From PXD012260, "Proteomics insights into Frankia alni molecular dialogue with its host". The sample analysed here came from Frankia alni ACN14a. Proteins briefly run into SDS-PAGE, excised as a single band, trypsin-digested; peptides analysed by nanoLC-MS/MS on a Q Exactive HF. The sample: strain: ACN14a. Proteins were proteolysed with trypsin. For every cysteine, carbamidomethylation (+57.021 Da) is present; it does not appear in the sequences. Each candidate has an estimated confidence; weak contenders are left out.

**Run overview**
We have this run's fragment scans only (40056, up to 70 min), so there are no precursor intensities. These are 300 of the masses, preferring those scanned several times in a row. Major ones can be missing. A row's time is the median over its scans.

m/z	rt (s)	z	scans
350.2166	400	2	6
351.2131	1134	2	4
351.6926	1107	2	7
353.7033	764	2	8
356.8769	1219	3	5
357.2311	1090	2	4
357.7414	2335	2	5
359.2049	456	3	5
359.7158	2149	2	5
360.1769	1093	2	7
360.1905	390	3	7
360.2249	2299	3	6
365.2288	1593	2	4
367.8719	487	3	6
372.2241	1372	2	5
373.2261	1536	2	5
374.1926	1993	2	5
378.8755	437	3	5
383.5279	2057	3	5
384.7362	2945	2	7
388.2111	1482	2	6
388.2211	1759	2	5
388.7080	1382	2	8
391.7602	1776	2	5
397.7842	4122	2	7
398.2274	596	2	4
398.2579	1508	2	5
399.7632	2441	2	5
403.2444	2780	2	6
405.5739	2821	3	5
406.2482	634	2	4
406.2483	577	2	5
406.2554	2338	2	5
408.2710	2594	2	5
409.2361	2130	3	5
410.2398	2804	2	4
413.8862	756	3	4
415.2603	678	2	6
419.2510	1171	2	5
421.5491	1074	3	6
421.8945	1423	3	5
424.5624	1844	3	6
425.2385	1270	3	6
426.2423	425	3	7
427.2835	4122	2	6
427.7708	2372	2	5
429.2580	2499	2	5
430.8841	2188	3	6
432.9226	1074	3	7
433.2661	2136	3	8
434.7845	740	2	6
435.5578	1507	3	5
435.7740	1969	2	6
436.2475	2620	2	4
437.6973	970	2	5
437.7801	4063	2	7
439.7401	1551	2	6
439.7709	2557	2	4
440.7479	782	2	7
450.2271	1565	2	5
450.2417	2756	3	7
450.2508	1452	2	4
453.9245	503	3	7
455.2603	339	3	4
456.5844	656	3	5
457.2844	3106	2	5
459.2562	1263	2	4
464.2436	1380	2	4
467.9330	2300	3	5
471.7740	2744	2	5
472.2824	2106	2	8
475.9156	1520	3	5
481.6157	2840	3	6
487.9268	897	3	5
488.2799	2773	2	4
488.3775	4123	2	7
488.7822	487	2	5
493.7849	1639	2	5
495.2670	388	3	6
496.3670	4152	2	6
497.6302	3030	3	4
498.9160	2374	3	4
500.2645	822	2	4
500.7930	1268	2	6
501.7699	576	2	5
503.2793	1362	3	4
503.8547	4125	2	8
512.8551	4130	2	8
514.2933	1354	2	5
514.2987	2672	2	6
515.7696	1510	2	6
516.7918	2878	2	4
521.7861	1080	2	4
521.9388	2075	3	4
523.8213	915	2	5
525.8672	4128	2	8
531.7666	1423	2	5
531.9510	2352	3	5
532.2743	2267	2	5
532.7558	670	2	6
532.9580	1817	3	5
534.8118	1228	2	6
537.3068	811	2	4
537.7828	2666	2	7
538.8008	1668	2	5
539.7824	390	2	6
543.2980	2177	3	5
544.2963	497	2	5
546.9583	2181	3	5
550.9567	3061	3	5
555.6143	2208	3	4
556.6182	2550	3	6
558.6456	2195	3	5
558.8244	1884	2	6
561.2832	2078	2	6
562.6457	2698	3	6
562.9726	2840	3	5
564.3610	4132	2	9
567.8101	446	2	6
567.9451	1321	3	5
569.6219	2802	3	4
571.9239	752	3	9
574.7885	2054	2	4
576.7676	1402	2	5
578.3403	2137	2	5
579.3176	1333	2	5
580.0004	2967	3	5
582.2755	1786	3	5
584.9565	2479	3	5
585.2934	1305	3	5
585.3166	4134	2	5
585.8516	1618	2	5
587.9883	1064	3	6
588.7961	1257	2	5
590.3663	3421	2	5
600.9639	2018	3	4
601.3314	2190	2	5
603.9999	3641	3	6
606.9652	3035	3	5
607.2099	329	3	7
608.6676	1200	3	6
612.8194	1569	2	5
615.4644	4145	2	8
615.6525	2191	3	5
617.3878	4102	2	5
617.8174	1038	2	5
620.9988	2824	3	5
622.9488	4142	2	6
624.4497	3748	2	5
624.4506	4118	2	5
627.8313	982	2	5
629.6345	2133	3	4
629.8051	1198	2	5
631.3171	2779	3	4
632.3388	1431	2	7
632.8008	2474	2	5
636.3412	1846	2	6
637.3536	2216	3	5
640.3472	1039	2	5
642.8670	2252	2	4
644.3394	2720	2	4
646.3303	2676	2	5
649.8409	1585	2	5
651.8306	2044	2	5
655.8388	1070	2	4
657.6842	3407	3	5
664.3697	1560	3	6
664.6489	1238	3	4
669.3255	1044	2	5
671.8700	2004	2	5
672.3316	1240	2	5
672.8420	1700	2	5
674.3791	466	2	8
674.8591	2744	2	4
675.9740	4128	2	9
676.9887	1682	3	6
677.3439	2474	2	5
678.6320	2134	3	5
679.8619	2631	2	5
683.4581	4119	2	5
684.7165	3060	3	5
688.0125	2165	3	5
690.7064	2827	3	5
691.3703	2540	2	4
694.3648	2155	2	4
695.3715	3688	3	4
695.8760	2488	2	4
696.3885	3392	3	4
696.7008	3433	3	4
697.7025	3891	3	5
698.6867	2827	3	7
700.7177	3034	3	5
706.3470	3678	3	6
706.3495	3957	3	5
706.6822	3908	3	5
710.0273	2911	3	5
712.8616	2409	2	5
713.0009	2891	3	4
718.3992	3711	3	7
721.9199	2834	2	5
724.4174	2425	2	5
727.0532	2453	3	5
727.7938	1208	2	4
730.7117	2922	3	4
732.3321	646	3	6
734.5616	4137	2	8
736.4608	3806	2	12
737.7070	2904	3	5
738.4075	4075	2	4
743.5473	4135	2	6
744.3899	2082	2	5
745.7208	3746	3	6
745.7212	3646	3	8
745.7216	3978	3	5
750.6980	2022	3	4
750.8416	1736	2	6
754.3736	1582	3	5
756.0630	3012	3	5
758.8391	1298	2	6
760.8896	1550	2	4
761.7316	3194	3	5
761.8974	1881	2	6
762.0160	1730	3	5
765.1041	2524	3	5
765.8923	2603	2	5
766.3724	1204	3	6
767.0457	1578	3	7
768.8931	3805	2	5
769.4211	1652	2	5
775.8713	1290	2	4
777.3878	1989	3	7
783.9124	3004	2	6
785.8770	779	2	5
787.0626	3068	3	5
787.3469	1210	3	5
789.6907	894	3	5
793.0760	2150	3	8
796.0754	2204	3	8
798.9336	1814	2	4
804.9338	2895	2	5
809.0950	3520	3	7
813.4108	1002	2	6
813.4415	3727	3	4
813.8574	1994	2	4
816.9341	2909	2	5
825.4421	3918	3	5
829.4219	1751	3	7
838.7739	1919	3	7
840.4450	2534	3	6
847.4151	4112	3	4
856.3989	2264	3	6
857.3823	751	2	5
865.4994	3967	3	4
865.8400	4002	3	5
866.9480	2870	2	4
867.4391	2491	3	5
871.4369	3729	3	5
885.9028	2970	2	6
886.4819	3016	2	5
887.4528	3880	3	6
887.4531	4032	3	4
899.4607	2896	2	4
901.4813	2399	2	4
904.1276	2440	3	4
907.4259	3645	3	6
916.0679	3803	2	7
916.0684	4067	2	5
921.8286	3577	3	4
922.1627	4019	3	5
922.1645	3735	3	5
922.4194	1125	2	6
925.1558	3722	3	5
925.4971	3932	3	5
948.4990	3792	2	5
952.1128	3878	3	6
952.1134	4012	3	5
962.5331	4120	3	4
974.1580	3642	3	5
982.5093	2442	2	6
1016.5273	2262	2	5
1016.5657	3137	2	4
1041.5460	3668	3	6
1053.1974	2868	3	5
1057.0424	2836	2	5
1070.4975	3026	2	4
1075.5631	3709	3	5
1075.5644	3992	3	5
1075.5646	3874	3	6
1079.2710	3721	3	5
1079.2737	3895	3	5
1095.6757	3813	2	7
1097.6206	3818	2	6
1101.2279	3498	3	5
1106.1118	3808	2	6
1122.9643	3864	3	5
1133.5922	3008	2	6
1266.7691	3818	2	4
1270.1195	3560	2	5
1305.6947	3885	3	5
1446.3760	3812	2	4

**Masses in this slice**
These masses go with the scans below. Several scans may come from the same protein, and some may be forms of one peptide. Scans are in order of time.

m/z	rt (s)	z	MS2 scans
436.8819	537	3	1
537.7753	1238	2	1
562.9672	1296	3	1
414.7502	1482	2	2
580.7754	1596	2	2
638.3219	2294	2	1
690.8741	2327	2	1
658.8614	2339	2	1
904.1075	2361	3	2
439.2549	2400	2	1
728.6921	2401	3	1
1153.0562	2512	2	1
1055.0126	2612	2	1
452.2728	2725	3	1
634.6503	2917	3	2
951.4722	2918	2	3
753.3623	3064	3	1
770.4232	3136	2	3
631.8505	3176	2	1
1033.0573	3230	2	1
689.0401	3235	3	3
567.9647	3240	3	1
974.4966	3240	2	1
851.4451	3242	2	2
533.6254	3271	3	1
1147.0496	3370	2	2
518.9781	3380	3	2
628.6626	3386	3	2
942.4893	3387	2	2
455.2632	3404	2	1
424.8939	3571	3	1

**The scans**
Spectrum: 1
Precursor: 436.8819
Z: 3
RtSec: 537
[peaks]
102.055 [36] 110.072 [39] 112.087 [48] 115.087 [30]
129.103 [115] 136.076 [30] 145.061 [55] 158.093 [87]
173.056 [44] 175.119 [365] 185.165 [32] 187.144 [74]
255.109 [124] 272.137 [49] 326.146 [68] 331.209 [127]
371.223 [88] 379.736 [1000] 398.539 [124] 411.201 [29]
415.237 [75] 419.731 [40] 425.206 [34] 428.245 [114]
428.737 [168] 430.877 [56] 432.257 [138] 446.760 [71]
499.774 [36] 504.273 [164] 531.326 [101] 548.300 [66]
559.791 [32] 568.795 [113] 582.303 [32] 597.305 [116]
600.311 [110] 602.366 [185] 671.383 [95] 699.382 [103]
Matched peaks:
m/z 175.119: y1
m/z 331.209: y3
m/z 446.760: y8++
m/z 504.273: y9++
m/z 568.795: y10++
m/z 597.305: y11++
m/z 398.539: y11+++
m/z 173.056: b2
m/z 158.093: y1-NH3
m/z 559.791: y10-H2O++
m/z 145.061: a2
m/z 430.877: precursor-H2O+++
m/z 102.055: E immonium
m/z 112.087: R-NH3 immonium
m/z 136.076: Y immonium
First choice: DGEDRYGGKGVR
Confidence in the match: 99%
Competing matches: none
Source protein: Enolase (eno, Q0RCG8)

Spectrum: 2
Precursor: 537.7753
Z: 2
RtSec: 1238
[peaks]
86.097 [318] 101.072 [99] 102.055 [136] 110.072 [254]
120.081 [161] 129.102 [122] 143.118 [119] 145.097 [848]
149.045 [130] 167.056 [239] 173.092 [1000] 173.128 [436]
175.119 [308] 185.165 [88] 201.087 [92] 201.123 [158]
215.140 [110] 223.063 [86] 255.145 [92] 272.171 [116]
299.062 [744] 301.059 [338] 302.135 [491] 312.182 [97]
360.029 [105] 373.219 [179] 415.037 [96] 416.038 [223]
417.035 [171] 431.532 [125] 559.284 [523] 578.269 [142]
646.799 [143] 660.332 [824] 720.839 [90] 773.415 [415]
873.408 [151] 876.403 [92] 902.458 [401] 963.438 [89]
Matched peaks:
m/z 175.119: y1
m/z 272.171: y2
m/z 373.219: y3
m/z 559.284: y5
m/z 660.332: y6
m/z 773.415: y7
m/z 902.458: y8
m/z 173.092: b2
m/z 302.135: b3
m/z 255.145: y2-NH3
m/z 145.097: a2
m/z 201.087: AE internal
m/z 215.140: LT internal
m/z 86.097: L/I immonium
m/z 102.055: E immonium
First choice: TAELTGETPR
Confidence in the match: 99%
Competing matches: none
Source protein: Type I restriction enzyme endonuclease subunit (FRAAL4994, Q0RFV5)

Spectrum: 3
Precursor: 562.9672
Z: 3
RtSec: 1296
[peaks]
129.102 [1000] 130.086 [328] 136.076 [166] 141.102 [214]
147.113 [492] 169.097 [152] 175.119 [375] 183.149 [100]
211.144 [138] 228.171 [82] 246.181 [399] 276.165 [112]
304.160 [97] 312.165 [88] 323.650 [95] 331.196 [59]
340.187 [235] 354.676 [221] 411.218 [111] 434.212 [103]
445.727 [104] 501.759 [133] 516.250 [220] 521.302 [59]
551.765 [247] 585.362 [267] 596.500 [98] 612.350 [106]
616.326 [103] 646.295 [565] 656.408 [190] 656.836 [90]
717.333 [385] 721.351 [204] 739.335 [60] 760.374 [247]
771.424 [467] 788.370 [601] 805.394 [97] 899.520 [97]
Matched peaks:
m/z 147.113: y1
m/z 246.181: y2
m/z 585.362: y5
m/z 771.424: y7
m/z 899.520: y8
m/z 521.302: y10++
m/z 434.212: b3
m/z 646.295: b5
m/z 323.650: b5++
m/z 717.333: b6
m/z 788.370: b7
m/z 516.250: b9++
m/z 551.765: b10++
m/z 656.836: b12++
m/z 721.351: b13++
m/z 129.102: y1-H2O
m/z 130.086: y1-NH3
m/z 228.171: y2-H2O
m/z 760.374: a7
m/z 141.102: AP-CO internal
m/z 169.097: AP internal
m/z 183.149: PL-CO internal
m/z 211.144: PL internal
m/z 340.187: PLE internal
m/z 136.076: Y immonium
First choice: YRNPDAAKDAPLEVK
Confidence in the match: 99%
Competing matches: none
Source protein: Type I restriction enzyme endonuclease subunit (FRAAL4994, Q0RFV5)

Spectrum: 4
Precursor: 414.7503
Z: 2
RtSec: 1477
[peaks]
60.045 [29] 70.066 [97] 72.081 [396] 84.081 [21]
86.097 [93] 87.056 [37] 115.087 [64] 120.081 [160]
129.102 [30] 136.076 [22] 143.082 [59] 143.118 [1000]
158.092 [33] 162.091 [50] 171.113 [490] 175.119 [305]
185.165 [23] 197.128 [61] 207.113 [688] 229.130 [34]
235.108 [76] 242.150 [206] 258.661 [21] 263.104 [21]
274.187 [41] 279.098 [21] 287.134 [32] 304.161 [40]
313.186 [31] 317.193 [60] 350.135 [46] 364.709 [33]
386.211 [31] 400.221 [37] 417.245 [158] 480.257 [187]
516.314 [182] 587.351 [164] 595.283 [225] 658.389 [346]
Matched peaks:
m/z 175.119: y1
m/z 304.161: y2
m/z 417.245: y3
m/z 516.314: y4
m/z 258.661: y4++
m/z 587.351: y5
m/z 658.389: y6
m/z 171.113: b2
m/z 242.150: b3
m/z 313.186: b4
m/z 158.092: y1-NH3
m/z 287.134: y2-NH3
m/z 400.221: y3-NH3
m/z 143.118: a2
m/z 115.087: AA-CO internal
m/z 143.082: AA internal
m/z 72.081: V immonium
m/z 86.097: L/I immonium
First choice: AVAAVIER
Confidence in the match: 99%
Competing matches: none
Source protein: Enolase (eno, Q0RCG8)
Probably mixed in: SFDYAAR, 2+, precursor 415.20. Ions: b2 235.108, y3 317.193, b3 350.135, y4 480.257, y5 595.283

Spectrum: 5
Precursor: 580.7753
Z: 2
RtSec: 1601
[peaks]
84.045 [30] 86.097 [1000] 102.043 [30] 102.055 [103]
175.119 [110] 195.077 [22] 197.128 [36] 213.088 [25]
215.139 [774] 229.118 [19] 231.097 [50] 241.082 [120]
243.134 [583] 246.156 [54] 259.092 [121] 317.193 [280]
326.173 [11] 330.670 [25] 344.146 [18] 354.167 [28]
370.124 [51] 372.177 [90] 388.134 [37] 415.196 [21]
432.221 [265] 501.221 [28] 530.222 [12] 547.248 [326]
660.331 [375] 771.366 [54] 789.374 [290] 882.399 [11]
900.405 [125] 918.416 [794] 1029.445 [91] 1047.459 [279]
Matched peaks:
m/z 175.119: y1
m/z 246.156: y2
m/z 317.193: y3
m/z 432.221: y4
m/z 547.248: y5
m/z 660.331: y6
m/z 330.670: y6++
m/z 789.374: y7
m/z 918.416: y8
m/z 1047.459: y9
m/z 243.134: b2
m/z 372.177: b3
m/z 501.221: b4
m/z 415.196: y4-NH3
m/z 530.222: y5-NH3
m/z 771.366: y7-H2O
m/z 900.405: y8-H2O
m/z 1029.445: y9-H2O
m/z 354.167: b3-H2O
m/z 215.139: a2
m/z 229.118: LD internal
m/z 231.097: EE-CO internal
m/z 241.082: EE-H2O internal
m/z 259.092: EE internal
m/z 344.146: LDD internal
m/z 370.124: EEE-H2O internal
m/z 388.134: EEE internal
m/z 84.045: E-H2O immonium
m/z 86.097: L/I immonium
m/z 102.055: E immonium
First choice: IEEELDDAAR
Confidence in the match: 99%
Competing matches: none
Source protein: Enolase (eno, Q0RCG8)

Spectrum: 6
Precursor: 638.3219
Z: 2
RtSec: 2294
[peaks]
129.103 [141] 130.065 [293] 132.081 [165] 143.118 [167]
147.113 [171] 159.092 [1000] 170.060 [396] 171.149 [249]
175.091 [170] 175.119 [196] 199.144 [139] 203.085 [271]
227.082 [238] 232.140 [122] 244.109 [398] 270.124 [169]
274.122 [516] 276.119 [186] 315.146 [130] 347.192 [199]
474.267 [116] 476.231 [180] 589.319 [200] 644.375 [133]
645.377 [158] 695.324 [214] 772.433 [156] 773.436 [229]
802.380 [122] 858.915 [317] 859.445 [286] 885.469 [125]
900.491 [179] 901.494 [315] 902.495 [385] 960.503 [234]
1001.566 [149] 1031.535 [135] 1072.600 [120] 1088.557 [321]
Matched peaks:
m/z 147.113: y1
m/z 347.192: y3
m/z 476.231: y4
m/z 589.319: y5
m/z 859.445: y8
m/z 960.503: y9
m/z 1031.535: y10
m/z 1088.557: y11
m/z 244.109: b2
m/z 315.146: b3
m/z 129.103: y1-H2O
m/z 159.092: W immonium
First choice: WGATGNVLEAEK isolated at M+1
Confidence in the match: 99%
Competing matches: none
Source protein: Type I restriction enzyme endonuclease subunit (FRAAL4994, Q0RFV5)

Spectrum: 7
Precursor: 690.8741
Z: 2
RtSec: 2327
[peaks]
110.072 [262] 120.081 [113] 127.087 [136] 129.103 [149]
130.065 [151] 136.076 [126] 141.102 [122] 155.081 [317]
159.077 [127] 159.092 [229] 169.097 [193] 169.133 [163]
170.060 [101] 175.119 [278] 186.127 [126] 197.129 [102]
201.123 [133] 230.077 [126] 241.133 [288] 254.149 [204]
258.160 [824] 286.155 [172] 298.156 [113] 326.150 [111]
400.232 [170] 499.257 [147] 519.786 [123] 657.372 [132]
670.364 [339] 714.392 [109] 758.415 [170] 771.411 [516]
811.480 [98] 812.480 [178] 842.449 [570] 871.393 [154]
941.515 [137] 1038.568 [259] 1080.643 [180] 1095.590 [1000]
Matched peaks:
m/z 175.119: y1
m/z 400.232: y4
m/z 670.364: y7
m/z 771.411: y8
m/z 842.449: y9
m/z 941.515: y10
m/z 1038.568: y11
m/z 519.786: y11++
m/z 1095.590: y12
m/z 286.155: b2
m/z 258.160: a2
m/z 127.087: GP-CO internal
m/z 141.102: PA-CO internal
m/z 155.081: GP internal
m/z 159.077: TG internal
m/z 169.097: PA internal
m/z 169.133: PV-CO internal
m/z 197.129: PV internal
m/z 254.149: VGP internal
m/z 159.092: W immonium
First choice: WVGPVATGNVGPAR
Confidence in the match: 99%
Competing matches: none
Source protein: Cupin type-2 domain-containing protein (FRAAL4719, Q0RGM7)

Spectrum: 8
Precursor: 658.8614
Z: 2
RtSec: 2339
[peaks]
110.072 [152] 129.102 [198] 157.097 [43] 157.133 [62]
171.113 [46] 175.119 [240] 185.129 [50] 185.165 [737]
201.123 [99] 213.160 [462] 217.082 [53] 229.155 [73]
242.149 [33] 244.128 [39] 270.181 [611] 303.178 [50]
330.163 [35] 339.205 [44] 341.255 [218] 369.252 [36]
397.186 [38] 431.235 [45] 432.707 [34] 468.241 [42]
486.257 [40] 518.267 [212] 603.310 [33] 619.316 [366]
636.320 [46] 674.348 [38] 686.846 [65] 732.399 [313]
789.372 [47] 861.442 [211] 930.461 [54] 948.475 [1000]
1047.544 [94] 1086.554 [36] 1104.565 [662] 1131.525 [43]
Matched peaks:
m/z 175.119: y1
m/z 303.178: y2
m/z 431.235: y3
m/z 518.267: y4
m/z 619.316: y5
m/z 732.399: y6
m/z 861.442: y7
m/z 948.475: y8
m/z 1047.544: y9
m/z 1104.565: y10
m/z 213.160: b2
m/z 270.181: b3
m/z 369.252: b4
m/z 930.461: y8-H2O
m/z 1086.554: y10-H2O
m/z 185.165: a2
m/z 341.255: a4
m/z 129.102: GV-CO internal
m/z 157.097: GV internal
m/z 171.113: LG internal
m/z 217.082: SE internal
m/z 244.128: GVS internal
First choice: VLGVSELTSQQR
Confidence in the match: 99%
Competing matches: none
Source protein: Type I restriction enzyme endonuclease subunit (FRAAL4994, Q0RFV5)

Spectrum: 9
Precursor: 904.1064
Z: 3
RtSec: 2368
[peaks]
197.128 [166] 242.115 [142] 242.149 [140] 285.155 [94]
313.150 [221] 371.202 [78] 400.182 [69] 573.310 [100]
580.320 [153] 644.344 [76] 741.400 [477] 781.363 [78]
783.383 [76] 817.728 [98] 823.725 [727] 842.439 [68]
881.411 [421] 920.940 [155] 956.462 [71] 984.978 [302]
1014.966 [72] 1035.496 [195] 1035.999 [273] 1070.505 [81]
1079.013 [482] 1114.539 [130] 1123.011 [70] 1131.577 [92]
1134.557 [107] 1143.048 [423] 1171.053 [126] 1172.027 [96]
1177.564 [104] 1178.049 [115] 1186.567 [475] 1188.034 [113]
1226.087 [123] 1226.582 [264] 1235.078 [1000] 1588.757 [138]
Matched peaks:
m/z 580.320: y5
m/z 881.411: y8
m/z 920.940: y16++
m/z 956.462: y17++
m/z 984.978: y18++
m/z 1035.496: y19++
m/z 1079.013: y20++
m/z 1114.539: y21++
m/z 1143.048: y22++
m/z 1186.567: y23++
m/z 1235.078: y24++
m/z 823.725: y24+++
m/z 242.149: b3
m/z 1070.505: y20-NH3++
m/z 1177.564: y23-H2O++
m/z 1178.049: y23-NH3++
m/z 1226.087: y24-H2O++
m/z 1226.582: y24-NH3++
m/z 197.128: VP internal
m/z 242.115: PSG internal
m/z 313.150: PSGA internal
m/z 400.182: PSGAS internal
m/z 1035.999: y19++ 13C
First choice: AAVPSGASTGAFEAVELRDGEDRYGGK
Confidence in the match: 90%
Competing matches: none
Source protein: Enolase (eno, Q0RCG8)

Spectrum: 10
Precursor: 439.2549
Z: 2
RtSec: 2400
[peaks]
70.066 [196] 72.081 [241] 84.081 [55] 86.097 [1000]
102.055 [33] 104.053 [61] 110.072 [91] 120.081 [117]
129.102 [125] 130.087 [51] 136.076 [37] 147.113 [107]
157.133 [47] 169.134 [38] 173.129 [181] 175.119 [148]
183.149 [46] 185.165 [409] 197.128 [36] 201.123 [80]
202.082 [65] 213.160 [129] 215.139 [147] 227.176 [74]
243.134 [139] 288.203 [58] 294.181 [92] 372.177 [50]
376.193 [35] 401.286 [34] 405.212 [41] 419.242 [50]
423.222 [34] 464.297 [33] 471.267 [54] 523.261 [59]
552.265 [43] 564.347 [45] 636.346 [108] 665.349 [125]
Matched peaks:
m/z 147.113: y1
m/z 294.181: y2
m/z 423.222: y3
m/z 552.265: y4
m/z 665.349: y5
m/z 213.160: b2
m/z 129.102: y1-H2O
m/z 130.087: y1-NH3
m/z 405.212: y3-H2O
m/z 185.165: a2
m/z 215.139: IE-CO internal
m/z 243.134: IE internal
m/z 372.177: IEE internal
m/z 72.081: V immonium
m/z 84.081: K-NH3 immonium
m/z 86.097: L/I immonium
m/z 102.055: E immonium
m/z 120.081: F immonium
First choice: IVIEEFK
Confidence in the match: 99%
Competing matches: none
Source protein: Type I restriction enzyme endonuclease subunit (FRAAL4994, Q0RFV5)

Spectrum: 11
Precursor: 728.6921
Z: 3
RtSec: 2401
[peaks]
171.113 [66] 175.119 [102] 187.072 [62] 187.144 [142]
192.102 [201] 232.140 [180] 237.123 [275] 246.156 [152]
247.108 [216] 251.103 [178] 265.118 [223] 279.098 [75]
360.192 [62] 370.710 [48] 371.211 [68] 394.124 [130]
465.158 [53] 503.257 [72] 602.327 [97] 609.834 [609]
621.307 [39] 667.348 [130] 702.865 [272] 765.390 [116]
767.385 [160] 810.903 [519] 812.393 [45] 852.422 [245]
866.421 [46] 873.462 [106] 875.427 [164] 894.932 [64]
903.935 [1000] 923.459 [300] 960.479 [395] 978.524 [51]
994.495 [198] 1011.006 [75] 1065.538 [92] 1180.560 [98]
Matched peaks:
m/z 175.119: y1
m/z 232.140: y2
m/z 609.834: y11++
m/z 667.348: y12++
m/z 702.865: y13++
m/z 767.385: y14++
m/z 810.903: y15++
m/z 875.427: y16++
m/z 903.935: y17++
m/z 960.479: y18++
m/z 1011.006: y19++
m/z 265.118: b2
m/z 873.462: y7-NH3
m/z 866.421: y16-H2O++
m/z 894.932: y17-H2O++
m/z 247.108: b2-H2O
m/z 360.192: b3-H2O
m/z 237.123: a2
m/z 171.113: IG internal
m/z 187.072: GE internal
First choice: YTIGESEADGATVPIRYEGR
Confidence in the match: 99%
Competing matches: none
Source protein: Type I restriction enzyme endonuclease subunit (FRAAL4994, Q0RFV5)

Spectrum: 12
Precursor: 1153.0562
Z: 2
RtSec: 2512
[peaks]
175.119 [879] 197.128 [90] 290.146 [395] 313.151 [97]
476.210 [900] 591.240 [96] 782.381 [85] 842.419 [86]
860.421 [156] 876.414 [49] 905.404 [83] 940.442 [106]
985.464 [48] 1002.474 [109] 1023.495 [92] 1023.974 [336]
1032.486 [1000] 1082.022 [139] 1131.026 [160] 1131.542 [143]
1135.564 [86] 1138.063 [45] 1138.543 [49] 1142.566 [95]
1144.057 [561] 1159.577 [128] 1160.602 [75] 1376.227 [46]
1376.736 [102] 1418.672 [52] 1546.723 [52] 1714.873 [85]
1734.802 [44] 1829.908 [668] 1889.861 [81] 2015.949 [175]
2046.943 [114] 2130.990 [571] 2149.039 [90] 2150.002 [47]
Compared with scan 9, the neutral mass is about 405.20 Da lighter. Shifted by that mass, divided by the ion's charge: scan 9's y5 to 175.119 (y1 here), y8 to 476.210 (y4 here), y18++ to 782.381 (y14++ here), y20++ to 876.414 (y16++ here), y22++ to 940.442 (y18++ here).
Matched peaks:
m/z 175.119: y1
m/z 290.146: y2
m/z 476.210: y4
m/z 591.240: y5
m/z 860.421: y7
m/z 1159.577: y10
m/z 782.381: y14++
m/z 876.414: y16++
m/z 940.442: y18++
m/z 1032.486: y20++
m/z 1082.022: y21++
m/z 1714.873: b18
m/z 1829.908: b19
m/z 2015.949: b21
m/z 2130.990: b22
m/z 842.419: y7-H2O
m/z 1546.723: y14-NH3
m/z 1734.802: y16-NH3
m/z 2046.943: y20-NH3
m/z 1023.974: y20-NH3++
m/z 1144.057: precursor-H2O++
m/z 197.128: VP internal
m/z 313.151: PSGA internal
First choice: AAVPSGASTGAFEAVELRDGEDR
Confidence in the match: 99%
Competing matches: none
Source protein: Enolase (eno, Q0RCG8)

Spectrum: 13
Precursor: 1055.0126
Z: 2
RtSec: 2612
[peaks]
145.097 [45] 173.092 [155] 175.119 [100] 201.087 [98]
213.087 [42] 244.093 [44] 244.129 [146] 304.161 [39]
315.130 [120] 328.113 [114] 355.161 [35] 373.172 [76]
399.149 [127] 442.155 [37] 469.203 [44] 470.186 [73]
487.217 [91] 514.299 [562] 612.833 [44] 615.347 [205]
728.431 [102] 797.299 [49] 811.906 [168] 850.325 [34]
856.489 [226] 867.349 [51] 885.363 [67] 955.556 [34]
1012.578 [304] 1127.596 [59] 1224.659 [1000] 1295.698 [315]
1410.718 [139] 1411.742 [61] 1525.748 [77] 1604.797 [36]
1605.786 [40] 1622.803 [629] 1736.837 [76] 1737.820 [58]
Matched peaks:
m/z 175.119: y1
m/z 304.161: y2
m/z 514.299: y4
m/z 615.347: y5
m/z 728.431: y6
m/z 856.489: y7
m/z 955.556: y8
m/z 1012.578: y9
m/z 1127.596: y10
m/z 1224.659: y11
m/z 612.833: y11++
m/z 1295.698: y12
m/z 1410.718: y13
m/z 1525.748: y14
m/z 1622.803: y15
m/z 811.906: y15++
m/z 1736.837: y16
m/z 173.092: b2
m/z 244.129: b3
m/z 373.172: b4
m/z 487.217: b5
m/z 885.363: b9
m/z 1604.797: y15-H2O
m/z 1605.786: y15-NH3
m/z 355.161: b4-H2O
m/z 469.203: b5-H2O
m/z 470.186: b5-NH3
m/z 797.299: b8-NH3
m/z 867.349: b9-H2O
m/z 145.097: a2
m/z 201.087: AE internal
m/z 213.087: PD internal
m/z 244.093: EN internal
m/z 315.130: AEN internal
m/z 328.113: PDD internal
m/z 399.149: PDDA internal
m/z 442.155: NPDD internal
First choice: TAAENPDDAPDGVQLTPIER
Confidence in the match: 99%
Competing matches: none
Source protein: Type I restriction enzyme endonuclease subunit (FRAAL4994, Q0RFV5)

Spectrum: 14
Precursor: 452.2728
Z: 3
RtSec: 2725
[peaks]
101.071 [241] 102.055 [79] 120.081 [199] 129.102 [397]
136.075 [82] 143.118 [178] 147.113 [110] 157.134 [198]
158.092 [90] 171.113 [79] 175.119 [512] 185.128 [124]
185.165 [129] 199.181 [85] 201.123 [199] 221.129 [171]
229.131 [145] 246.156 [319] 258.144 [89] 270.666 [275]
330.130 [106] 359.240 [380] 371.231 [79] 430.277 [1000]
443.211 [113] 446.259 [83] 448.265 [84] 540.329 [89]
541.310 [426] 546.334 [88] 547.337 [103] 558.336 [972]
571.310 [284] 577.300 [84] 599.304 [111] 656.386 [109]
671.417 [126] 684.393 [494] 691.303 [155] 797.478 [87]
Matched peaks:
m/z 175.119: y1
m/z 246.156: y2
m/z 359.240: y3
m/z 430.277: y4
m/z 558.336: y5
m/z 671.417: y6
m/z 371.231: b3
m/z 571.310: b5
m/z 684.393: b6
m/z 797.478: b7
m/z 158.092: y1-NH3
m/z 229.131: y2-NH3
m/z 541.310: y5-NH3
m/z 157.134: AI-CO internal
m/z 185.128: AI internal
m/z 258.144: KE internal
m/z 330.130: EAE internal
m/z 443.211: EAEL internal
m/z 101.071: Q immonium
m/z 102.055: E immonium
First choice: IKEAELLQAIAR
Confidence in the match: 98%
Competing matches: none
Source protein: Type I restriction enzyme endonuclease subunit (FRAAL4994, Q0RFV5)

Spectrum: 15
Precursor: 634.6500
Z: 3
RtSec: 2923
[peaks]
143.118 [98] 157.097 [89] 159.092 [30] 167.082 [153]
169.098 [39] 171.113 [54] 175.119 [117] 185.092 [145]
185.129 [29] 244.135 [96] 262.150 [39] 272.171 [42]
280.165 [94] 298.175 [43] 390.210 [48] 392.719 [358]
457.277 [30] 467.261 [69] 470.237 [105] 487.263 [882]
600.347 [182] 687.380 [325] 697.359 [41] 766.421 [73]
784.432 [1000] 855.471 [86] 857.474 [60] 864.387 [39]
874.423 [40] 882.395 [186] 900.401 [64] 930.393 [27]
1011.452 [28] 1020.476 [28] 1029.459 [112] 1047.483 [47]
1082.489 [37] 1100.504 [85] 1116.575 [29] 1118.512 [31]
Matched peaks:
m/z 175.119: y1
m/z 390.210: y3
m/z 487.263: y4
m/z 244.135: y4++
m/z 600.347: y5
m/z 687.380: y6
m/z 784.432: y7
m/z 392.719: y7++
m/z 855.471: y8
m/z 1116.575: y11
m/z 171.113: b2
m/z 900.401: b11
m/z 1047.483: b12
m/z 1118.512: b13
m/z 470.237: y4-NH3
m/z 766.421: y7-H2O
m/z 467.261: b6-H2O
m/z 882.395: b11-H2O
m/z 1029.459: b12-H2O
m/z 1100.504: b13-H2O
m/z 143.118: a2
m/z 157.097: GV internal
m/z 167.082: PS-H2O internal
m/z 169.098: AP internal
m/z 185.092: PS internal
m/z 280.165: PSL-H2O internal
m/z 298.175: PSL internal
First choice: GLGTGVGDEGGFAPSLPTNR
Confidence in the match: 99%
Competing matches: none
Source protein: Enolase (eno, Q0RCG8)

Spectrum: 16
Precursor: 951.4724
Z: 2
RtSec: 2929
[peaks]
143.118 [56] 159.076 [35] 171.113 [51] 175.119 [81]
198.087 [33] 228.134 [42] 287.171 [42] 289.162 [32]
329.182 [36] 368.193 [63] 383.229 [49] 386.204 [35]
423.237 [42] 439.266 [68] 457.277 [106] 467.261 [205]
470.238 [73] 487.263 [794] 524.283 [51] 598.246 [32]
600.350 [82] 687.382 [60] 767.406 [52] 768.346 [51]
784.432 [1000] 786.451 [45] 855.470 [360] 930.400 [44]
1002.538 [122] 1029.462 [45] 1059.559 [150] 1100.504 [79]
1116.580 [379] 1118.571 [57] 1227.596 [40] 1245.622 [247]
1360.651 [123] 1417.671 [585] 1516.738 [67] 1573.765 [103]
Same neutral mass as scan 15, at another charge and at about the same time. The peaks in common include that scan's b2, y1, y4, y5, y6, y7, y8 and y11.
Matched peaks:
m/z 175.119: y1
m/z 289.162: y2
m/z 487.263: y4
m/z 600.350: y5
m/z 687.382: y6
m/z 784.432: y7
m/z 855.470: y8
m/z 1002.538: y9
m/z 1059.559: y10
m/z 1116.580: y11
m/z 1245.622: y12
m/z 1360.651: y13
m/z 1417.671: y14
m/z 1516.738: y15
m/z 1573.765: y16
m/z 171.113: b2
m/z 228.134: b3
m/z 329.182: b4
m/z 386.204: b5
m/z 470.238: y4-NH3
m/z 767.406: y7-NH3
m/z 368.193: b5-H2O
m/z 467.261: b6-H2O
m/z 524.283: b7-H2O
m/z 768.346: b9-H2O
m/z 1029.462: b12-H2O
m/z 1100.504: b13-H2O
m/z 143.118: a2
m/z 159.076: GT internal
First choice: GLGTGVGDEGGFAPSLPTNR
Confidence in the match: 99%
Competing matches: none
Source protein: Enolase (eno, Q0RCG8)

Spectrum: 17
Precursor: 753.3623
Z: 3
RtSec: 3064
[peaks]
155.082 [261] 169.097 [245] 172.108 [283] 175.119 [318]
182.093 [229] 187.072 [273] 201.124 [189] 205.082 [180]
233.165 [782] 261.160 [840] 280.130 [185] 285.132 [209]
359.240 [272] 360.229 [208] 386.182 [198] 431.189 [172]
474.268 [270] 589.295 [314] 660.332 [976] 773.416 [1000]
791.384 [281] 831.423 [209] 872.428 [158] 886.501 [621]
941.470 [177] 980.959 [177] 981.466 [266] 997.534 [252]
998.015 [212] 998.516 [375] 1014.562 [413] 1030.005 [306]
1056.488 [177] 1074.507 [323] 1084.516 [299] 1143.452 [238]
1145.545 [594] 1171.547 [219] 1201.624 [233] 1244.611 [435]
Matched peaks:
m/z 175.119: y1
m/z 359.240: y3
m/z 474.268: y4
m/z 589.295: y5
m/z 660.332: y6
m/z 773.416: y7
m/z 886.501: y8
m/z 1014.562: y9
m/z 285.132: b2
m/z 386.182: b3
m/z 1143.452: b10
m/z 997.534: y9-NH3
First choice: FHTPADQEGCVQLLADDALR isolated at M+2
Confidence in the match: 99%
Competing matches: none
Source protein: Type I restriction enzyme endonuclease subunit (FRAAL4994, Q0RFV5)

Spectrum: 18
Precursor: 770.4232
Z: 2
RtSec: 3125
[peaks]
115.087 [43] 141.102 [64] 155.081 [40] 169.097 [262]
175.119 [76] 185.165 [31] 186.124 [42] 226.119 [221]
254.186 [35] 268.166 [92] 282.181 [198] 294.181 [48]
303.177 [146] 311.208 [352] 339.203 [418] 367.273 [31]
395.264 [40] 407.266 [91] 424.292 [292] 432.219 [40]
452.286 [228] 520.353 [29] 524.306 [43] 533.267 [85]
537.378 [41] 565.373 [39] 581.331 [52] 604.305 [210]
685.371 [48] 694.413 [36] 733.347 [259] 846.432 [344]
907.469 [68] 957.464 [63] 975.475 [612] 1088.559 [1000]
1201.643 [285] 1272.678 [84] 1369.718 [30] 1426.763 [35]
Matched peaks:
m/z 175.119: y1
m/z 303.177: y2
m/z 432.219: y3
m/z 533.267: y4
m/z 604.305: y5
m/z 733.347: y6
m/z 846.432: y7
m/z 975.475: y8
m/z 1088.559: y9
m/z 1201.643: y10
m/z 1272.678: y11
m/z 685.371: y12++
m/z 1426.763: y13
m/z 268.166: b3
m/z 339.203: b4
m/z 452.286: b5
m/z 565.373: b6
m/z 694.413: b7
m/z 957.464: y8-H2O
m/z 311.208: a4
m/z 424.292: a5
m/z 537.378: a6
m/z 141.102: PA-CO internal
m/z 155.081: GP internal
m/z 169.097: PA internal
m/z 226.119: GPA internal
m/z 282.181: PAI internal
m/z 395.264: PAII internal
m/z 524.306: PAIIE internal
First choice: IGPAIIELEATEQR
Confidence in the match: 99%
Competing matches: none
Source protein: Enolase (eno, Q0RCG8)

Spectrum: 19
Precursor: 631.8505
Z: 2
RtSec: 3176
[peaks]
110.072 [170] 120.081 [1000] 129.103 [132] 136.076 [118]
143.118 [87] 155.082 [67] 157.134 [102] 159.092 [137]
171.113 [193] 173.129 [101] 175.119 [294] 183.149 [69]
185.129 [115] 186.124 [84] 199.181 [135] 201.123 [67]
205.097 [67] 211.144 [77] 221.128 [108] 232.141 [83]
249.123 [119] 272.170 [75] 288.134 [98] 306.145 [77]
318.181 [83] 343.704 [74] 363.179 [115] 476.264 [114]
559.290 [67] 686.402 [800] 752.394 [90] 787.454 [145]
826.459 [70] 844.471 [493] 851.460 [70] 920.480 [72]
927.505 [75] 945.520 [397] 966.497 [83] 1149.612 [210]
Matched peaks:
m/z 175.119: y1
m/z 232.141: y2
m/z 363.179: y3
m/z 476.264: y4
m/z 686.402: y6
m/z 343.704: y6++
m/z 787.454: y7
m/z 844.471: y8
m/z 945.520: y9
m/z 1149.612: y11
m/z 171.113: b2
m/z 318.181: b3
m/z 826.459: y8-H2O
m/z 927.505: y9-H2O
m/z 559.290: b6-H2O
m/z 143.118: a2
m/z 183.149: PI-CO internal
m/z 205.097: GF internal
m/z 211.144: PI internal
m/z 221.128: FT-CO internal
m/z 249.123: FT internal
m/z 288.134: GFT-H2O internal
m/z 306.145: GFT internal
m/z 120.081: F immonium
First choice: IGFTGTPIIMGR
Confidence in the match: 99%
Competing matches: none
Source protein: Type I restriction enzyme endonuclease subunit (FRAAL4994, Q0RFV5)

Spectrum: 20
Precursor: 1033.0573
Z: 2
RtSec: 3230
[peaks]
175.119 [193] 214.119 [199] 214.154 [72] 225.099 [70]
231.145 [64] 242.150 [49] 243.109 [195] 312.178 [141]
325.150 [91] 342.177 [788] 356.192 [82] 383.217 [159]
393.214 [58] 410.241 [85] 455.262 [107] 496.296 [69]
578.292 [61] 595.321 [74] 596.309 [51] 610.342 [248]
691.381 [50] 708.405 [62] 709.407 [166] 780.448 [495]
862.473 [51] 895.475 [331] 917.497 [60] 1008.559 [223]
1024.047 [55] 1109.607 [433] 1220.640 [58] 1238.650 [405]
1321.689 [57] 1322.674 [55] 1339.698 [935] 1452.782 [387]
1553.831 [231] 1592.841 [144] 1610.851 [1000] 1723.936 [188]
Matched peaks:
m/z 175.119: y1
m/z 312.178: y2
m/z 383.217: y3
m/z 496.296: y4
m/z 610.342: y5
m/z 709.407: y6
m/z 780.448: y7
m/z 895.475: y8
m/z 1008.559: y9
m/z 1109.607: y10
m/z 1238.650: y11
m/z 1339.698: y12
m/z 1452.782: y13
m/z 1553.831: y14
m/z 1610.851: y15
m/z 1723.936: y16
m/z 862.473: y16++
m/z 214.119: b2
m/z 342.177: b3
m/z 455.262: b4
m/z 1220.640: y11-H2O
m/z 1321.689: y12-H2O
m/z 1322.674: y12-NH3
m/z 1592.841: y15-H2O
m/z 917.497: y17-H2O++
m/z 325.150: b3-NH3
m/z 595.321: b6-H2O
m/z 596.309: b6-NH3
m/z 708.405: b7-H2O
m/z 1024.047: precursor-H2O++
m/z 214.154: QI-CO internal
m/z 242.150: QI internal
m/z 243.109: NQ internal
m/z 356.192: NQI internal
First choice: VNQIGTLTETLDAVNLAHR
Confidence in the match: 99%
Competing matches: none
Source protein: Enolase (eno, Q0RCG8)

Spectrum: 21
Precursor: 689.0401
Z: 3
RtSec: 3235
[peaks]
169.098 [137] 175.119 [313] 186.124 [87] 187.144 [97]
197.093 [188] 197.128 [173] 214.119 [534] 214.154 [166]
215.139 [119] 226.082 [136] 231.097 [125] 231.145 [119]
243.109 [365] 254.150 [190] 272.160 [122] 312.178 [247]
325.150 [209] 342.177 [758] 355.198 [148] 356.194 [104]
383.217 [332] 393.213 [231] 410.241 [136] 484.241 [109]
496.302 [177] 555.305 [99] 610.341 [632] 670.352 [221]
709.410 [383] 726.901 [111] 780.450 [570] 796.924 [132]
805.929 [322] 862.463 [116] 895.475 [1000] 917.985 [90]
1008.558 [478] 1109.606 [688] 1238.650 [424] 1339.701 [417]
Same neutral mass as scan 20, in a different charge state and at about the same time. Recurring here: scan 20's y6, y7, y8, y9, y10, y11, y12 and y16++.
Matched peaks:
m/z 175.119: y1
m/z 312.178: y2
m/z 383.217: y3
m/z 496.302: y4
m/z 610.341: y5
m/z 709.410: y6
m/z 780.450: y7
m/z 895.475: y8
m/z 1008.558: y9
m/z 1109.606: y10
m/z 555.305: y10++
m/z 1238.650: y11
m/z 1339.701: y12
m/z 670.352: y12++
m/z 726.901: y13++
m/z 805.929: y15++
m/z 862.463: y16++
m/z 214.119: b2
m/z 342.177: b3
m/z 796.924: y15-H2O++
m/z 917.985: y17-NH3++
m/z 197.093: b2-NH3
m/z 325.150: b3-NH3
m/z 186.124: a2
m/z 187.144: TL-CO internal
m/z 197.128: TL-H2O internal
m/z 215.139: TL internal
m/z 231.097: TE internal
m/z 243.109: NQ internal
m/z 254.150: IGT-H2O internal
m/z 272.160: IGT internal
m/z 356.194: NQI internal
First choice: VNQIGTLTETLDAVNLAHR
Confidence in the match: 99%
Competing matches: none
Source protein: Enolase (eno, Q0RCG8)

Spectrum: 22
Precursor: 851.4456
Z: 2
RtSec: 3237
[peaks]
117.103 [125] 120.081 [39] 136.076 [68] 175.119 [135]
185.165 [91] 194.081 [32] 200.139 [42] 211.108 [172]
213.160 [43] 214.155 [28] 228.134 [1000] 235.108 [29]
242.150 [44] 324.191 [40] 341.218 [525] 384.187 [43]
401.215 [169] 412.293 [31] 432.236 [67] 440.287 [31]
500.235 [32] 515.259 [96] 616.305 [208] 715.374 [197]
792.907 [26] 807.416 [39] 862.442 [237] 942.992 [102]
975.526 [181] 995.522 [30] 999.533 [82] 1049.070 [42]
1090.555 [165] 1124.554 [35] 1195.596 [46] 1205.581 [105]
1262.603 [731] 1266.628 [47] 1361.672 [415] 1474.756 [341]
Matched peaks:
m/z 175.119: y1
m/z 401.215: y3
m/z 515.259: y4
m/z 616.305: y5
m/z 715.374: y6
m/z 862.442: y7
m/z 975.526: y8
m/z 1090.555: y9
m/z 1205.581: y10
m/z 1262.603: y11
m/z 1361.672: y12
m/z 1474.756: y13
m/z 228.134: b2
m/z 341.218: b3
m/z 440.287: b4
m/z 384.187: y3-NH3
m/z 792.907: y14-H2O++
m/z 211.108: b2-NH3
m/z 324.191: b3-NH3
m/z 200.139: a2
m/z 412.293: a4
m/z 185.165: LV-CO internal
m/z 213.160: LV internal
m/z 214.155: QL-CO internal
m/z 242.150: QL internal
m/z 120.081: F immonium
First choice: VQLVGDDLFVTNPER
Confidence in the match: 99%
Competing matches: none
Source protein: Enolase (eno, Q0RCG8)

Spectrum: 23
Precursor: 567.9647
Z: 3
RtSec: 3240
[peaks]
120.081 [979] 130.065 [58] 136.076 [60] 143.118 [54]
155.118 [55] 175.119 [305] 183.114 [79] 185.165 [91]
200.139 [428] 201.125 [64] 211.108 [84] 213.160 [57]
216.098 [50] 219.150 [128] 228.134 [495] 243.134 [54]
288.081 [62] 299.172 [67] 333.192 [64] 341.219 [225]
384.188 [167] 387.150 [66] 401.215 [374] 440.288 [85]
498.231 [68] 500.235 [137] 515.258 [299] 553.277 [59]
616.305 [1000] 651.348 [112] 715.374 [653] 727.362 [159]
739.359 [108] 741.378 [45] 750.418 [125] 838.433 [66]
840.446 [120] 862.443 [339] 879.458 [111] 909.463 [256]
The same neutral mass as scan 22, in a different charge state and at about the same time. Shared peaks include that scan's b3, b4, y1, y3, y4, y5, y6 and y7.
Matched peaks:
m/z 175.119: y1
m/z 401.215: y3
m/z 515.258: y4
m/z 616.305: y5
m/z 715.374: y6
m/z 862.443: y7
m/z 228.134: b2
m/z 341.219: b3
m/z 440.288: b4
m/z 727.362: b7
m/z 840.446: b8
m/z 384.188: y3-NH3
m/z 498.231: y4-NH3
m/z 211.108: b2-NH3
m/z 200.139: a2
m/z 183.114: VT-H2O internal
m/z 185.165: LV-CO internal
m/z 201.125: VT internal
m/z 213.160: LV internal
m/z 216.098: TN internal
m/z 288.081: GDD internal
m/z 387.150: VGDD internal
m/z 120.081: F immonium
First choice: VQLVGDDLFVTNPER
Confidence in the match: 99%
Competing matches: none
Source protein: Enolase (eno, Q0RCG8)
Probably mixed in: NIAVWGYWK, 2+, precursor 568.80. Ions: b3 299.172, y2 333.192, y4 553.277, y5 739.359, y7 909.463

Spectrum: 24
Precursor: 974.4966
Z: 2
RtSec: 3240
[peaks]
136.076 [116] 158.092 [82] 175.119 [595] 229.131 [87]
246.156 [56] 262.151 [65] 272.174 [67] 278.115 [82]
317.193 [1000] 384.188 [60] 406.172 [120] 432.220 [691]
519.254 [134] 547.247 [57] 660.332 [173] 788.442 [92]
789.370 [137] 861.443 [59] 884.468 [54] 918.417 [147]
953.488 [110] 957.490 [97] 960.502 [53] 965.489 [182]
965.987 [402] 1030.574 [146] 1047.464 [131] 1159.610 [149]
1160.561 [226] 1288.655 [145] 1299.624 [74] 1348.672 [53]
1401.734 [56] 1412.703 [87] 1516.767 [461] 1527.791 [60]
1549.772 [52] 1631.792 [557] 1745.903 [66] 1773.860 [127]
Relative to scan 5, this peptide measures about 787.44 Da heavier. Recurring here: scan 5's y2, y3, y4, y5, y6, y7, y8 and y9. Moved by the same mass: scan 5's b2 to 1030.574 (b8 here), b3 to 1159.610 (b9 here), b4 to 1288.655 (b10 here).
Matched peaks:
m/z 175.119: y1
m/z 246.156: y2
m/z 317.193: y3
m/z 432.220: y4
m/z 547.247: y5
m/z 660.332: y6
m/z 789.370: y7
m/z 918.417: y8
m/z 1047.464: y9
m/z 278.115: b2
m/z 406.172: b3
m/z 519.254: b4
m/z 788.442: b6
m/z 1030.574: b8
m/z 1159.610: b9
m/z 1288.655: b10
m/z 1401.734: b11
m/z 1516.767: b12
m/z 1631.792: b13
m/z 1773.860: b15
m/z 158.092: y1-NH3
m/z 229.131: y2-NH3
m/z 1299.624: y11-NH3
m/z 1412.703: y12-NH3
m/z 965.489: precursor-H2O++
m/z 965.987: precursor-NH3++
m/z 136.076: Y immonium
First choice: YNQLLRIEEELDDAAR
Confidence in the match: 99%
Competing matches: none
Source protein: Enolase (eno, Q0RCG8)

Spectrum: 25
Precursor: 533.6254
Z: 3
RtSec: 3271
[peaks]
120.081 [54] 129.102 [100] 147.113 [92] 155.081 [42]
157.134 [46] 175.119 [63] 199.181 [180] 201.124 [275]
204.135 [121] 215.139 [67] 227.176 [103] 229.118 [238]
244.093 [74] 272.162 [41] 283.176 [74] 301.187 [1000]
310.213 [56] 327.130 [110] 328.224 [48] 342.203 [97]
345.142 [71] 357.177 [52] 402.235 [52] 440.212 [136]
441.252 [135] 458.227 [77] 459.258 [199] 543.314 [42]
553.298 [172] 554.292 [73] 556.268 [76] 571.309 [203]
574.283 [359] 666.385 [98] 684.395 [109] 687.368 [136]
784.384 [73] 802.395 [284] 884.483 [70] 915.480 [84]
Matched peaks:
m/z 147.113: y1
m/z 204.135: y2
m/z 301.187: y3
m/z 402.235: y4
m/z 459.258: y5
m/z 574.283: y6
m/z 687.368: y7
m/z 802.395: y8
m/z 915.480: y9
m/z 227.176: b2
m/z 342.203: b3
m/z 571.309: b5
m/z 684.395: b6
m/z 129.102: y1-H2O
m/z 283.176: y3-H2O
m/z 556.268: y6-H2O
m/z 784.384: y8-H2O
m/z 553.298: b5-H2O
m/z 666.385: b6-H2O
m/z 199.181: a2
m/z 543.314: a5
m/z 155.081: PG internal
m/z 201.124: LD-CO internal
m/z 215.139: TL internal
m/z 229.118: LD internal
m/z 244.093: DQ internal
m/z 310.213: TLI-H2O internal
m/z 327.130: DQT-H2O internal
m/z 328.224: TLI internal
m/z 345.142: DQT internal
m/z 357.177: LDQ internal
m/z 458.227: LDQT internal
First choice: LLDQTLIDLDGTPGK
Confidence in the match: 99%
Competing matches: none
Source protein: Enolase (eno, Q0RCG8)

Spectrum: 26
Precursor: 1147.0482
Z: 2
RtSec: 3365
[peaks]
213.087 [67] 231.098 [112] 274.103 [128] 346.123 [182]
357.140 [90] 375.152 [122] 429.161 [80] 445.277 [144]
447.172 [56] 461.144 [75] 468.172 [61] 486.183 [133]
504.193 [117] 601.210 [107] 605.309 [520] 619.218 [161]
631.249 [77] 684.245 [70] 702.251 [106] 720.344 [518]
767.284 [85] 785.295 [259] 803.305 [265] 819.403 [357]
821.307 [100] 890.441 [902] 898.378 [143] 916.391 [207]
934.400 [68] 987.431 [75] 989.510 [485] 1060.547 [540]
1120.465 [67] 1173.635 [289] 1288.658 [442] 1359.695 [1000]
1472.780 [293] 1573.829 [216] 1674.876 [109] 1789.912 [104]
Matched peaks:
m/z 445.277: y4
m/z 605.309: y5
m/z 819.403: y7
m/z 890.441: y8
m/z 989.510: y9
m/z 1060.547: y10
m/z 1173.635: y11
m/z 1288.658: y12
m/z 1359.695: y13
m/z 1472.780: y14
m/z 1573.829: y15
m/z 1674.876: y16
m/z 1789.912: y17
m/z 274.103: b3
m/z 375.152: b4
m/z 504.193: b5
m/z 619.218: b6
m/z 934.400: b9
m/z 1120.465: b11
m/z 357.140: b4-H2O
m/z 486.183: b5-H2O
m/z 601.210: b6-H2O
m/z 803.305: b8-H2O
m/z 916.391: b9-H2O
m/z 987.431: b10-H2O
m/z 213.087: ET-H2O internal
m/z 231.098: ET internal
m/z 346.123: TED internal
m/z 447.172: TEDT internal
m/z 461.144: DCGQ internal
First choice: SGETEDTTIADLAVAVDCGQIK
Confidence in the match: 99%
Competing matches: none
Source protein: Enolase (eno, Q0RCG8)

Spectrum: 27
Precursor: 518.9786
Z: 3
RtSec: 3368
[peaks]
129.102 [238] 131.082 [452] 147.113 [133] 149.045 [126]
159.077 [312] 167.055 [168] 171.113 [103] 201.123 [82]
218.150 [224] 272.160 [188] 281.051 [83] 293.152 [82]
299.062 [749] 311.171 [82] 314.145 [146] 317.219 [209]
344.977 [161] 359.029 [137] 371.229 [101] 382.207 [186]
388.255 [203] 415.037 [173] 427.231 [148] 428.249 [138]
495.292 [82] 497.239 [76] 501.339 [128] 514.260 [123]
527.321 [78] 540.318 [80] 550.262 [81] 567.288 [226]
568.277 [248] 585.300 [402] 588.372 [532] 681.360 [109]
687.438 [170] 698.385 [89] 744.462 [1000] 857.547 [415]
Matched peaks:
m/z 147.113: y1
m/z 218.150: y2
m/z 317.219: y3
m/z 388.255: y4
m/z 501.339: y5
m/z 588.372: y6
m/z 687.438: y7
m/z 744.462: y8
m/z 857.547: y9
m/z 159.077: b2
m/z 272.160: b3
m/z 514.260: b6
m/z 585.300: b7
m/z 698.385: b8
m/z 129.102: y1-H2O
m/z 201.123: y2-NH3
m/z 371.229: y4-NH3
m/z 311.171: b4-H2O
m/z 382.207: b5-H2O
m/z 497.239: b6-NH3
m/z 567.288: b7-H2O
m/z 568.277: b7-NH3
m/z 681.360: b8-NH3
m/z 131.082: a2
m/z 171.113: LG internal
m/z 314.145: GANA internal
First choice: SALGANALLGVSLAVAK
Confidence in the match: 99%
Competing matches: none
Source protein: Enolase (eno, Q0RCG8)

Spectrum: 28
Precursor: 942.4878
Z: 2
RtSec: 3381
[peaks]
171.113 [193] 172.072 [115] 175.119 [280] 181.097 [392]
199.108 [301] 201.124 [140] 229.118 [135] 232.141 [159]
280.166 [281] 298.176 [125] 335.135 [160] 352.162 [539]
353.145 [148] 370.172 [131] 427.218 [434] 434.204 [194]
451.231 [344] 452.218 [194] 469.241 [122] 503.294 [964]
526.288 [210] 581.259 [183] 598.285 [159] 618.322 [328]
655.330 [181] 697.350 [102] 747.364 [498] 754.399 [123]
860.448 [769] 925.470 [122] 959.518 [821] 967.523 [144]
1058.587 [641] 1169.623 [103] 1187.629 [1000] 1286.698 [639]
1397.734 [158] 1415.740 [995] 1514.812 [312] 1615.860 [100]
Matched peaks:
m/z 175.119: y1
m/z 232.141: y2
m/z 503.294: y5
m/z 618.322: y6
m/z 747.364: y7
m/z 860.448: y8
m/z 959.518: y9
m/z 1058.587: y10
m/z 1187.629: y11
m/z 1286.698: y12
m/z 1415.740: y13
m/z 1514.812: y14
m/z 1615.860: y15
m/z 172.072: b2
m/z 370.172: b4
m/z 469.241: b5
m/z 598.285: b6
m/z 697.350: b7
m/z 925.470: b9
m/z 1169.623: y11-H2O
m/z 1397.734: y13-H2O
m/z 352.162: b4-H2O
m/z 353.145: b4-NH3
m/z 451.231: b5-H2O
m/z 452.218: b5-NH3
m/z 581.259: b6-NH3
m/z 171.113: LG internal
m/z 181.097: PT-H2O internal
m/z 199.108: PT internal
m/z 201.124: TV internal
m/z 229.118: VE internal
m/z 280.166: PTV-H2O internal
m/z 298.176: PTV internal
m/z 427.218: PTVE internal
m/z 526.288: PTVEV internal
m/z 655.330: PTVEVE internal
First choice: GNPTVEVEVVLEDGTLGR
Confidence in the match: 99%
Competing matches: none
Source protein: Enolase (eno, Q0RCG8)

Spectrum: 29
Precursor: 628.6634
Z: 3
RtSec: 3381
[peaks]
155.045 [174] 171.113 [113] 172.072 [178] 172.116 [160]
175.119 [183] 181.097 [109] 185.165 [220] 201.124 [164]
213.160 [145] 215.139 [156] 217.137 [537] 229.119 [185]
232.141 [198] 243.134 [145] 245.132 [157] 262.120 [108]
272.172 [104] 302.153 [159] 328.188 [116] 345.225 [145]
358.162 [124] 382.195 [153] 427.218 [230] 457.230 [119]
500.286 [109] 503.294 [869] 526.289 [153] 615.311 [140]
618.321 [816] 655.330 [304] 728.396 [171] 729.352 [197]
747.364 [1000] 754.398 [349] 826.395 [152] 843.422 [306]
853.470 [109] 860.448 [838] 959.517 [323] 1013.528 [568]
The same neutral mass as scan 28, at another charge and at about the same time. The peaks in common include that scan's b2, y1, y2, y5, y6, y7, y8 and y9.
Matched peaks:
m/z 175.119: y1
m/z 232.141: y2
m/z 345.225: y3
m/z 503.294: y5
m/z 618.321: y6
m/z 747.364: y7
m/z 860.448: y8
m/z 959.517: y9
m/z 172.072: b2
m/z 826.395: b8
m/z 729.352: y7-H2O
m/z 843.422: y8-NH3
m/z 155.045: b2-NH3
m/z 171.113: LG internal
m/z 185.165: VL-CO internal
m/z 201.124: TV internal
m/z 213.160: VL internal
m/z 215.139: TL internal
m/z 229.119: VE internal
m/z 243.134: LE internal
m/z 328.188: VEV internal
m/z 358.162: EVE internal
m/z 427.218: PTVE internal
m/z 457.230: VEVE internal
m/z 526.289: PTVEV internal
m/z 655.330: PTVEVE internal
First choice: GNPTVEVEVVLEDGTLGR
Confidence in the match: 99%
Competing matches: none
Source protein: Enolase (eno, Q0RCG8)

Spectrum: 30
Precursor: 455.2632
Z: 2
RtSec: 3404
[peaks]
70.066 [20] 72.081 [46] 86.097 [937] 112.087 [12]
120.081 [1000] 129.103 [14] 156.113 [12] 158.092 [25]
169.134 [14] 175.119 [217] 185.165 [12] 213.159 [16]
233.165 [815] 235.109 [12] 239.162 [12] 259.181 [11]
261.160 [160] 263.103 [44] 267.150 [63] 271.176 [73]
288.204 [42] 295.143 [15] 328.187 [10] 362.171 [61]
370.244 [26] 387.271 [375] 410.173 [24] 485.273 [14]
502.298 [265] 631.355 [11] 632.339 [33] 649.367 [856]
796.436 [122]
Matched peaks:
m/z 175.119: y1
m/z 288.204: y2
m/z 387.271: y3
m/z 502.298: y4
m/z 649.367: y5
m/z 796.436: y6
m/z 261.160: b2
m/z 158.092: y1-NH3
m/z 271.176: y2-NH3
m/z 370.244: y3-NH3
m/z 485.273: y4-NH3
m/z 631.355: y5-H2O
m/z 632.339: y5-NH3
m/z 233.165: a2
m/z 185.165: VL-CO internal
m/z 213.159: VL internal
m/z 235.109: FD-CO internal
m/z 263.103: FD internal
m/z 267.150: FF-CO internal
m/z 295.143: FF internal
m/z 328.187: DVL internal
m/z 362.171: FDV internal
m/z 410.173: FFD internal
m/z 72.081: V immonium
m/z 86.097: L/I immonium
m/z 112.087: R-NH3 immonium
m/z 120.081: F immonium
First choice: LFFDVLR
Confidence in the match: 99%
Competing matches: none
Source protein: Type I restriction enzyme endonuclease subunit (FRAAL4994, Q0RFV5)

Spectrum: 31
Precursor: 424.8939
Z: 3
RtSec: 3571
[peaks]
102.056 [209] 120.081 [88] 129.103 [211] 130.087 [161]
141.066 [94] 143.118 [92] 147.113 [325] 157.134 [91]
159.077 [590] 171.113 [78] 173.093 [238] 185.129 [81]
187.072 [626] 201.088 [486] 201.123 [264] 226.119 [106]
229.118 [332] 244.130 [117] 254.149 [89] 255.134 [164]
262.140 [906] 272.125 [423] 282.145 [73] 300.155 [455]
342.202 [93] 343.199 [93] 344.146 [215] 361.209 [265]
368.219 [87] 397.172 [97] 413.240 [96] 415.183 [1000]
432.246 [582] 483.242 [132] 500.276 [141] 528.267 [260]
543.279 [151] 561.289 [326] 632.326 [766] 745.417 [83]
Matched peaks:
m/z 147.113: y1
m/z 262.140: y2
m/z 361.209: y3
m/z 432.246: y4
m/z 561.289: y5
m/z 632.326: y6
m/z 745.417: y7
m/z 187.072: b2
m/z 300.155: b3
m/z 415.183: b4
m/z 528.267: b5
m/z 129.103: y1-H2O
m/z 130.087: y1-NH3
m/z 244.130: y2-H2O
m/z 343.199: y3-H2O
m/z 543.279: y5-H2O
m/z 282.145: b3-H2O
m/z 397.172: b4-H2O
m/z 159.077: a2
m/z 500.276: a5
m/z 143.118: AV-CO internal
m/z 157.134: AL-CO internal
m/z 171.113: AV internal
m/z 173.093: AE-CO internal
m/z 185.129: AL internal
m/z 201.088: AE internal
m/z 201.123: LD-CO internal
m/z 229.118: LD internal
m/z 272.125: AEA internal
m/z 342.202: LDL internal
m/z 413.240: ALDL internal
m/z 102.056: E immonium
First choice: DALDLIAEAVDK
Confidence in the match: 99%
Competing matches: none
Source protein: Enolase (eno, Q0RCG8)

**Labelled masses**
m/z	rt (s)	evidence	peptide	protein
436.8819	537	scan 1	DGEDRYGGKGVR	eno
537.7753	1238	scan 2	TAELTGETPR	Type I restriction enzyme endonuclease subunit (Q0RFV5)
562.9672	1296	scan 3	YRNPDAAKDAPLEVK	Type I restriction enzyme endonuclease subunit (Q0RFV5)
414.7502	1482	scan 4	AVAAVIER	eno
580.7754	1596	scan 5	IEEELDDAAR	eno
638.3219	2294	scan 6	WGATGNVLEAEK isolated at M+1	Type I restriction enzyme endonuclease subunit (Q0RFV5)
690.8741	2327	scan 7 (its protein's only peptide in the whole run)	WVGPVATGNVGPAR	Cupin type-2 domain-containing protein (Q0RGM7) (rests on one peptide)
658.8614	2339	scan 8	VLGVSELTSQQR	Type I restriction enzyme endonuclease subunit (Q0RFV5)
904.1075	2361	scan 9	AAVPSGASTGAFEAVELRDGEDRYGGK	eno
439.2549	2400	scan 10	IVIEEFK	Type I restriction enzyme endonuclease subunit (Q0RFV5)
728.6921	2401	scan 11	YTIGESEADGATVPIRYEGR	Type I restriction enzyme endonuclease subunit (Q0RFV5)
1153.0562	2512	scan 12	AAVPSGASTGAFEAVELRDGEDR	eno
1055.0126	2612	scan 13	TAAENPDDAPDGVQLTPIER	Type I restriction enzyme endonuclease subunit (Q0RFV5)
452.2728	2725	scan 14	IKEAELLQAIAR	Type I restriction enzyme endonuclease subunit (Q0RFV5)
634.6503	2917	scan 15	GLGTGVGDEGGFAPSLPTNR	eno
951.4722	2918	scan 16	GLGTGVGDEGGFAPSLPTNR	eno
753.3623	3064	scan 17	FHTPADQEGCVQLLADDALR isolated at M+2	Type I restriction enzyme endonuclease subunit (Q0RFV5)
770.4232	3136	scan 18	IGPAIIELEATEQR	eno
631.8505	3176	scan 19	IGFTGTPIIMGR	Type I restriction enzyme endonuclease subunit (Q0RFV5)
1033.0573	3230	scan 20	VNQIGTLTETLDAVNLAHR	eno
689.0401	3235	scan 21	VNQIGTLTETLDAVNLAHR	eno
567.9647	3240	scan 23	VQLVGDDLFVTNPER	eno
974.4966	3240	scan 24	YNQLLRIEEELDDAAR	eno
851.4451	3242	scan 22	VQLVGDDLFVTNPER	eno
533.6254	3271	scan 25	LLDQTLIDLDGTPGK	eno
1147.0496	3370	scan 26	SGETEDTTIADLAVAVDCGQIK	eno
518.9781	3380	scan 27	SALGANALLGVSLAVAK	eno
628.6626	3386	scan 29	GNPTVEVEVVLEDGTLGR	eno
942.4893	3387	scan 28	GNPTVEVEVVLEDGTLGR	eno
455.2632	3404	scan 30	LFFDVLR	Type I restriction enzyme endonuclease subunit (Q0RFV5)
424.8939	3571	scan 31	DALDLIAEAVDK	eno

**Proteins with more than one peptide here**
- Scans 1, 4, 5, 9, 12, 15, 16, 18, 20, 21, 22, 23, 24, 25, 26, 27, 28, 29 and 31: 15 peptides of Enolase (eno, Q0RCG8). These scans cover residues 17-64, 66-119, 196-227, 304-318, 335-353, 364-385 and 398-413 of its 427 residues.
- Scans 2, 3, 6, 8, 10, 11, 13, 14, 17, 19 and 30: 11 peptides of Type I restriction enzyme endonuclease subunit (FRAAL4994, Q0RFV5). These scans cover residues 257-268, 382-391, 418-432, 472-483, 498-517, 552-563, 686-692, 738-749, 817-836 and 996-1022 of its 1121 residues.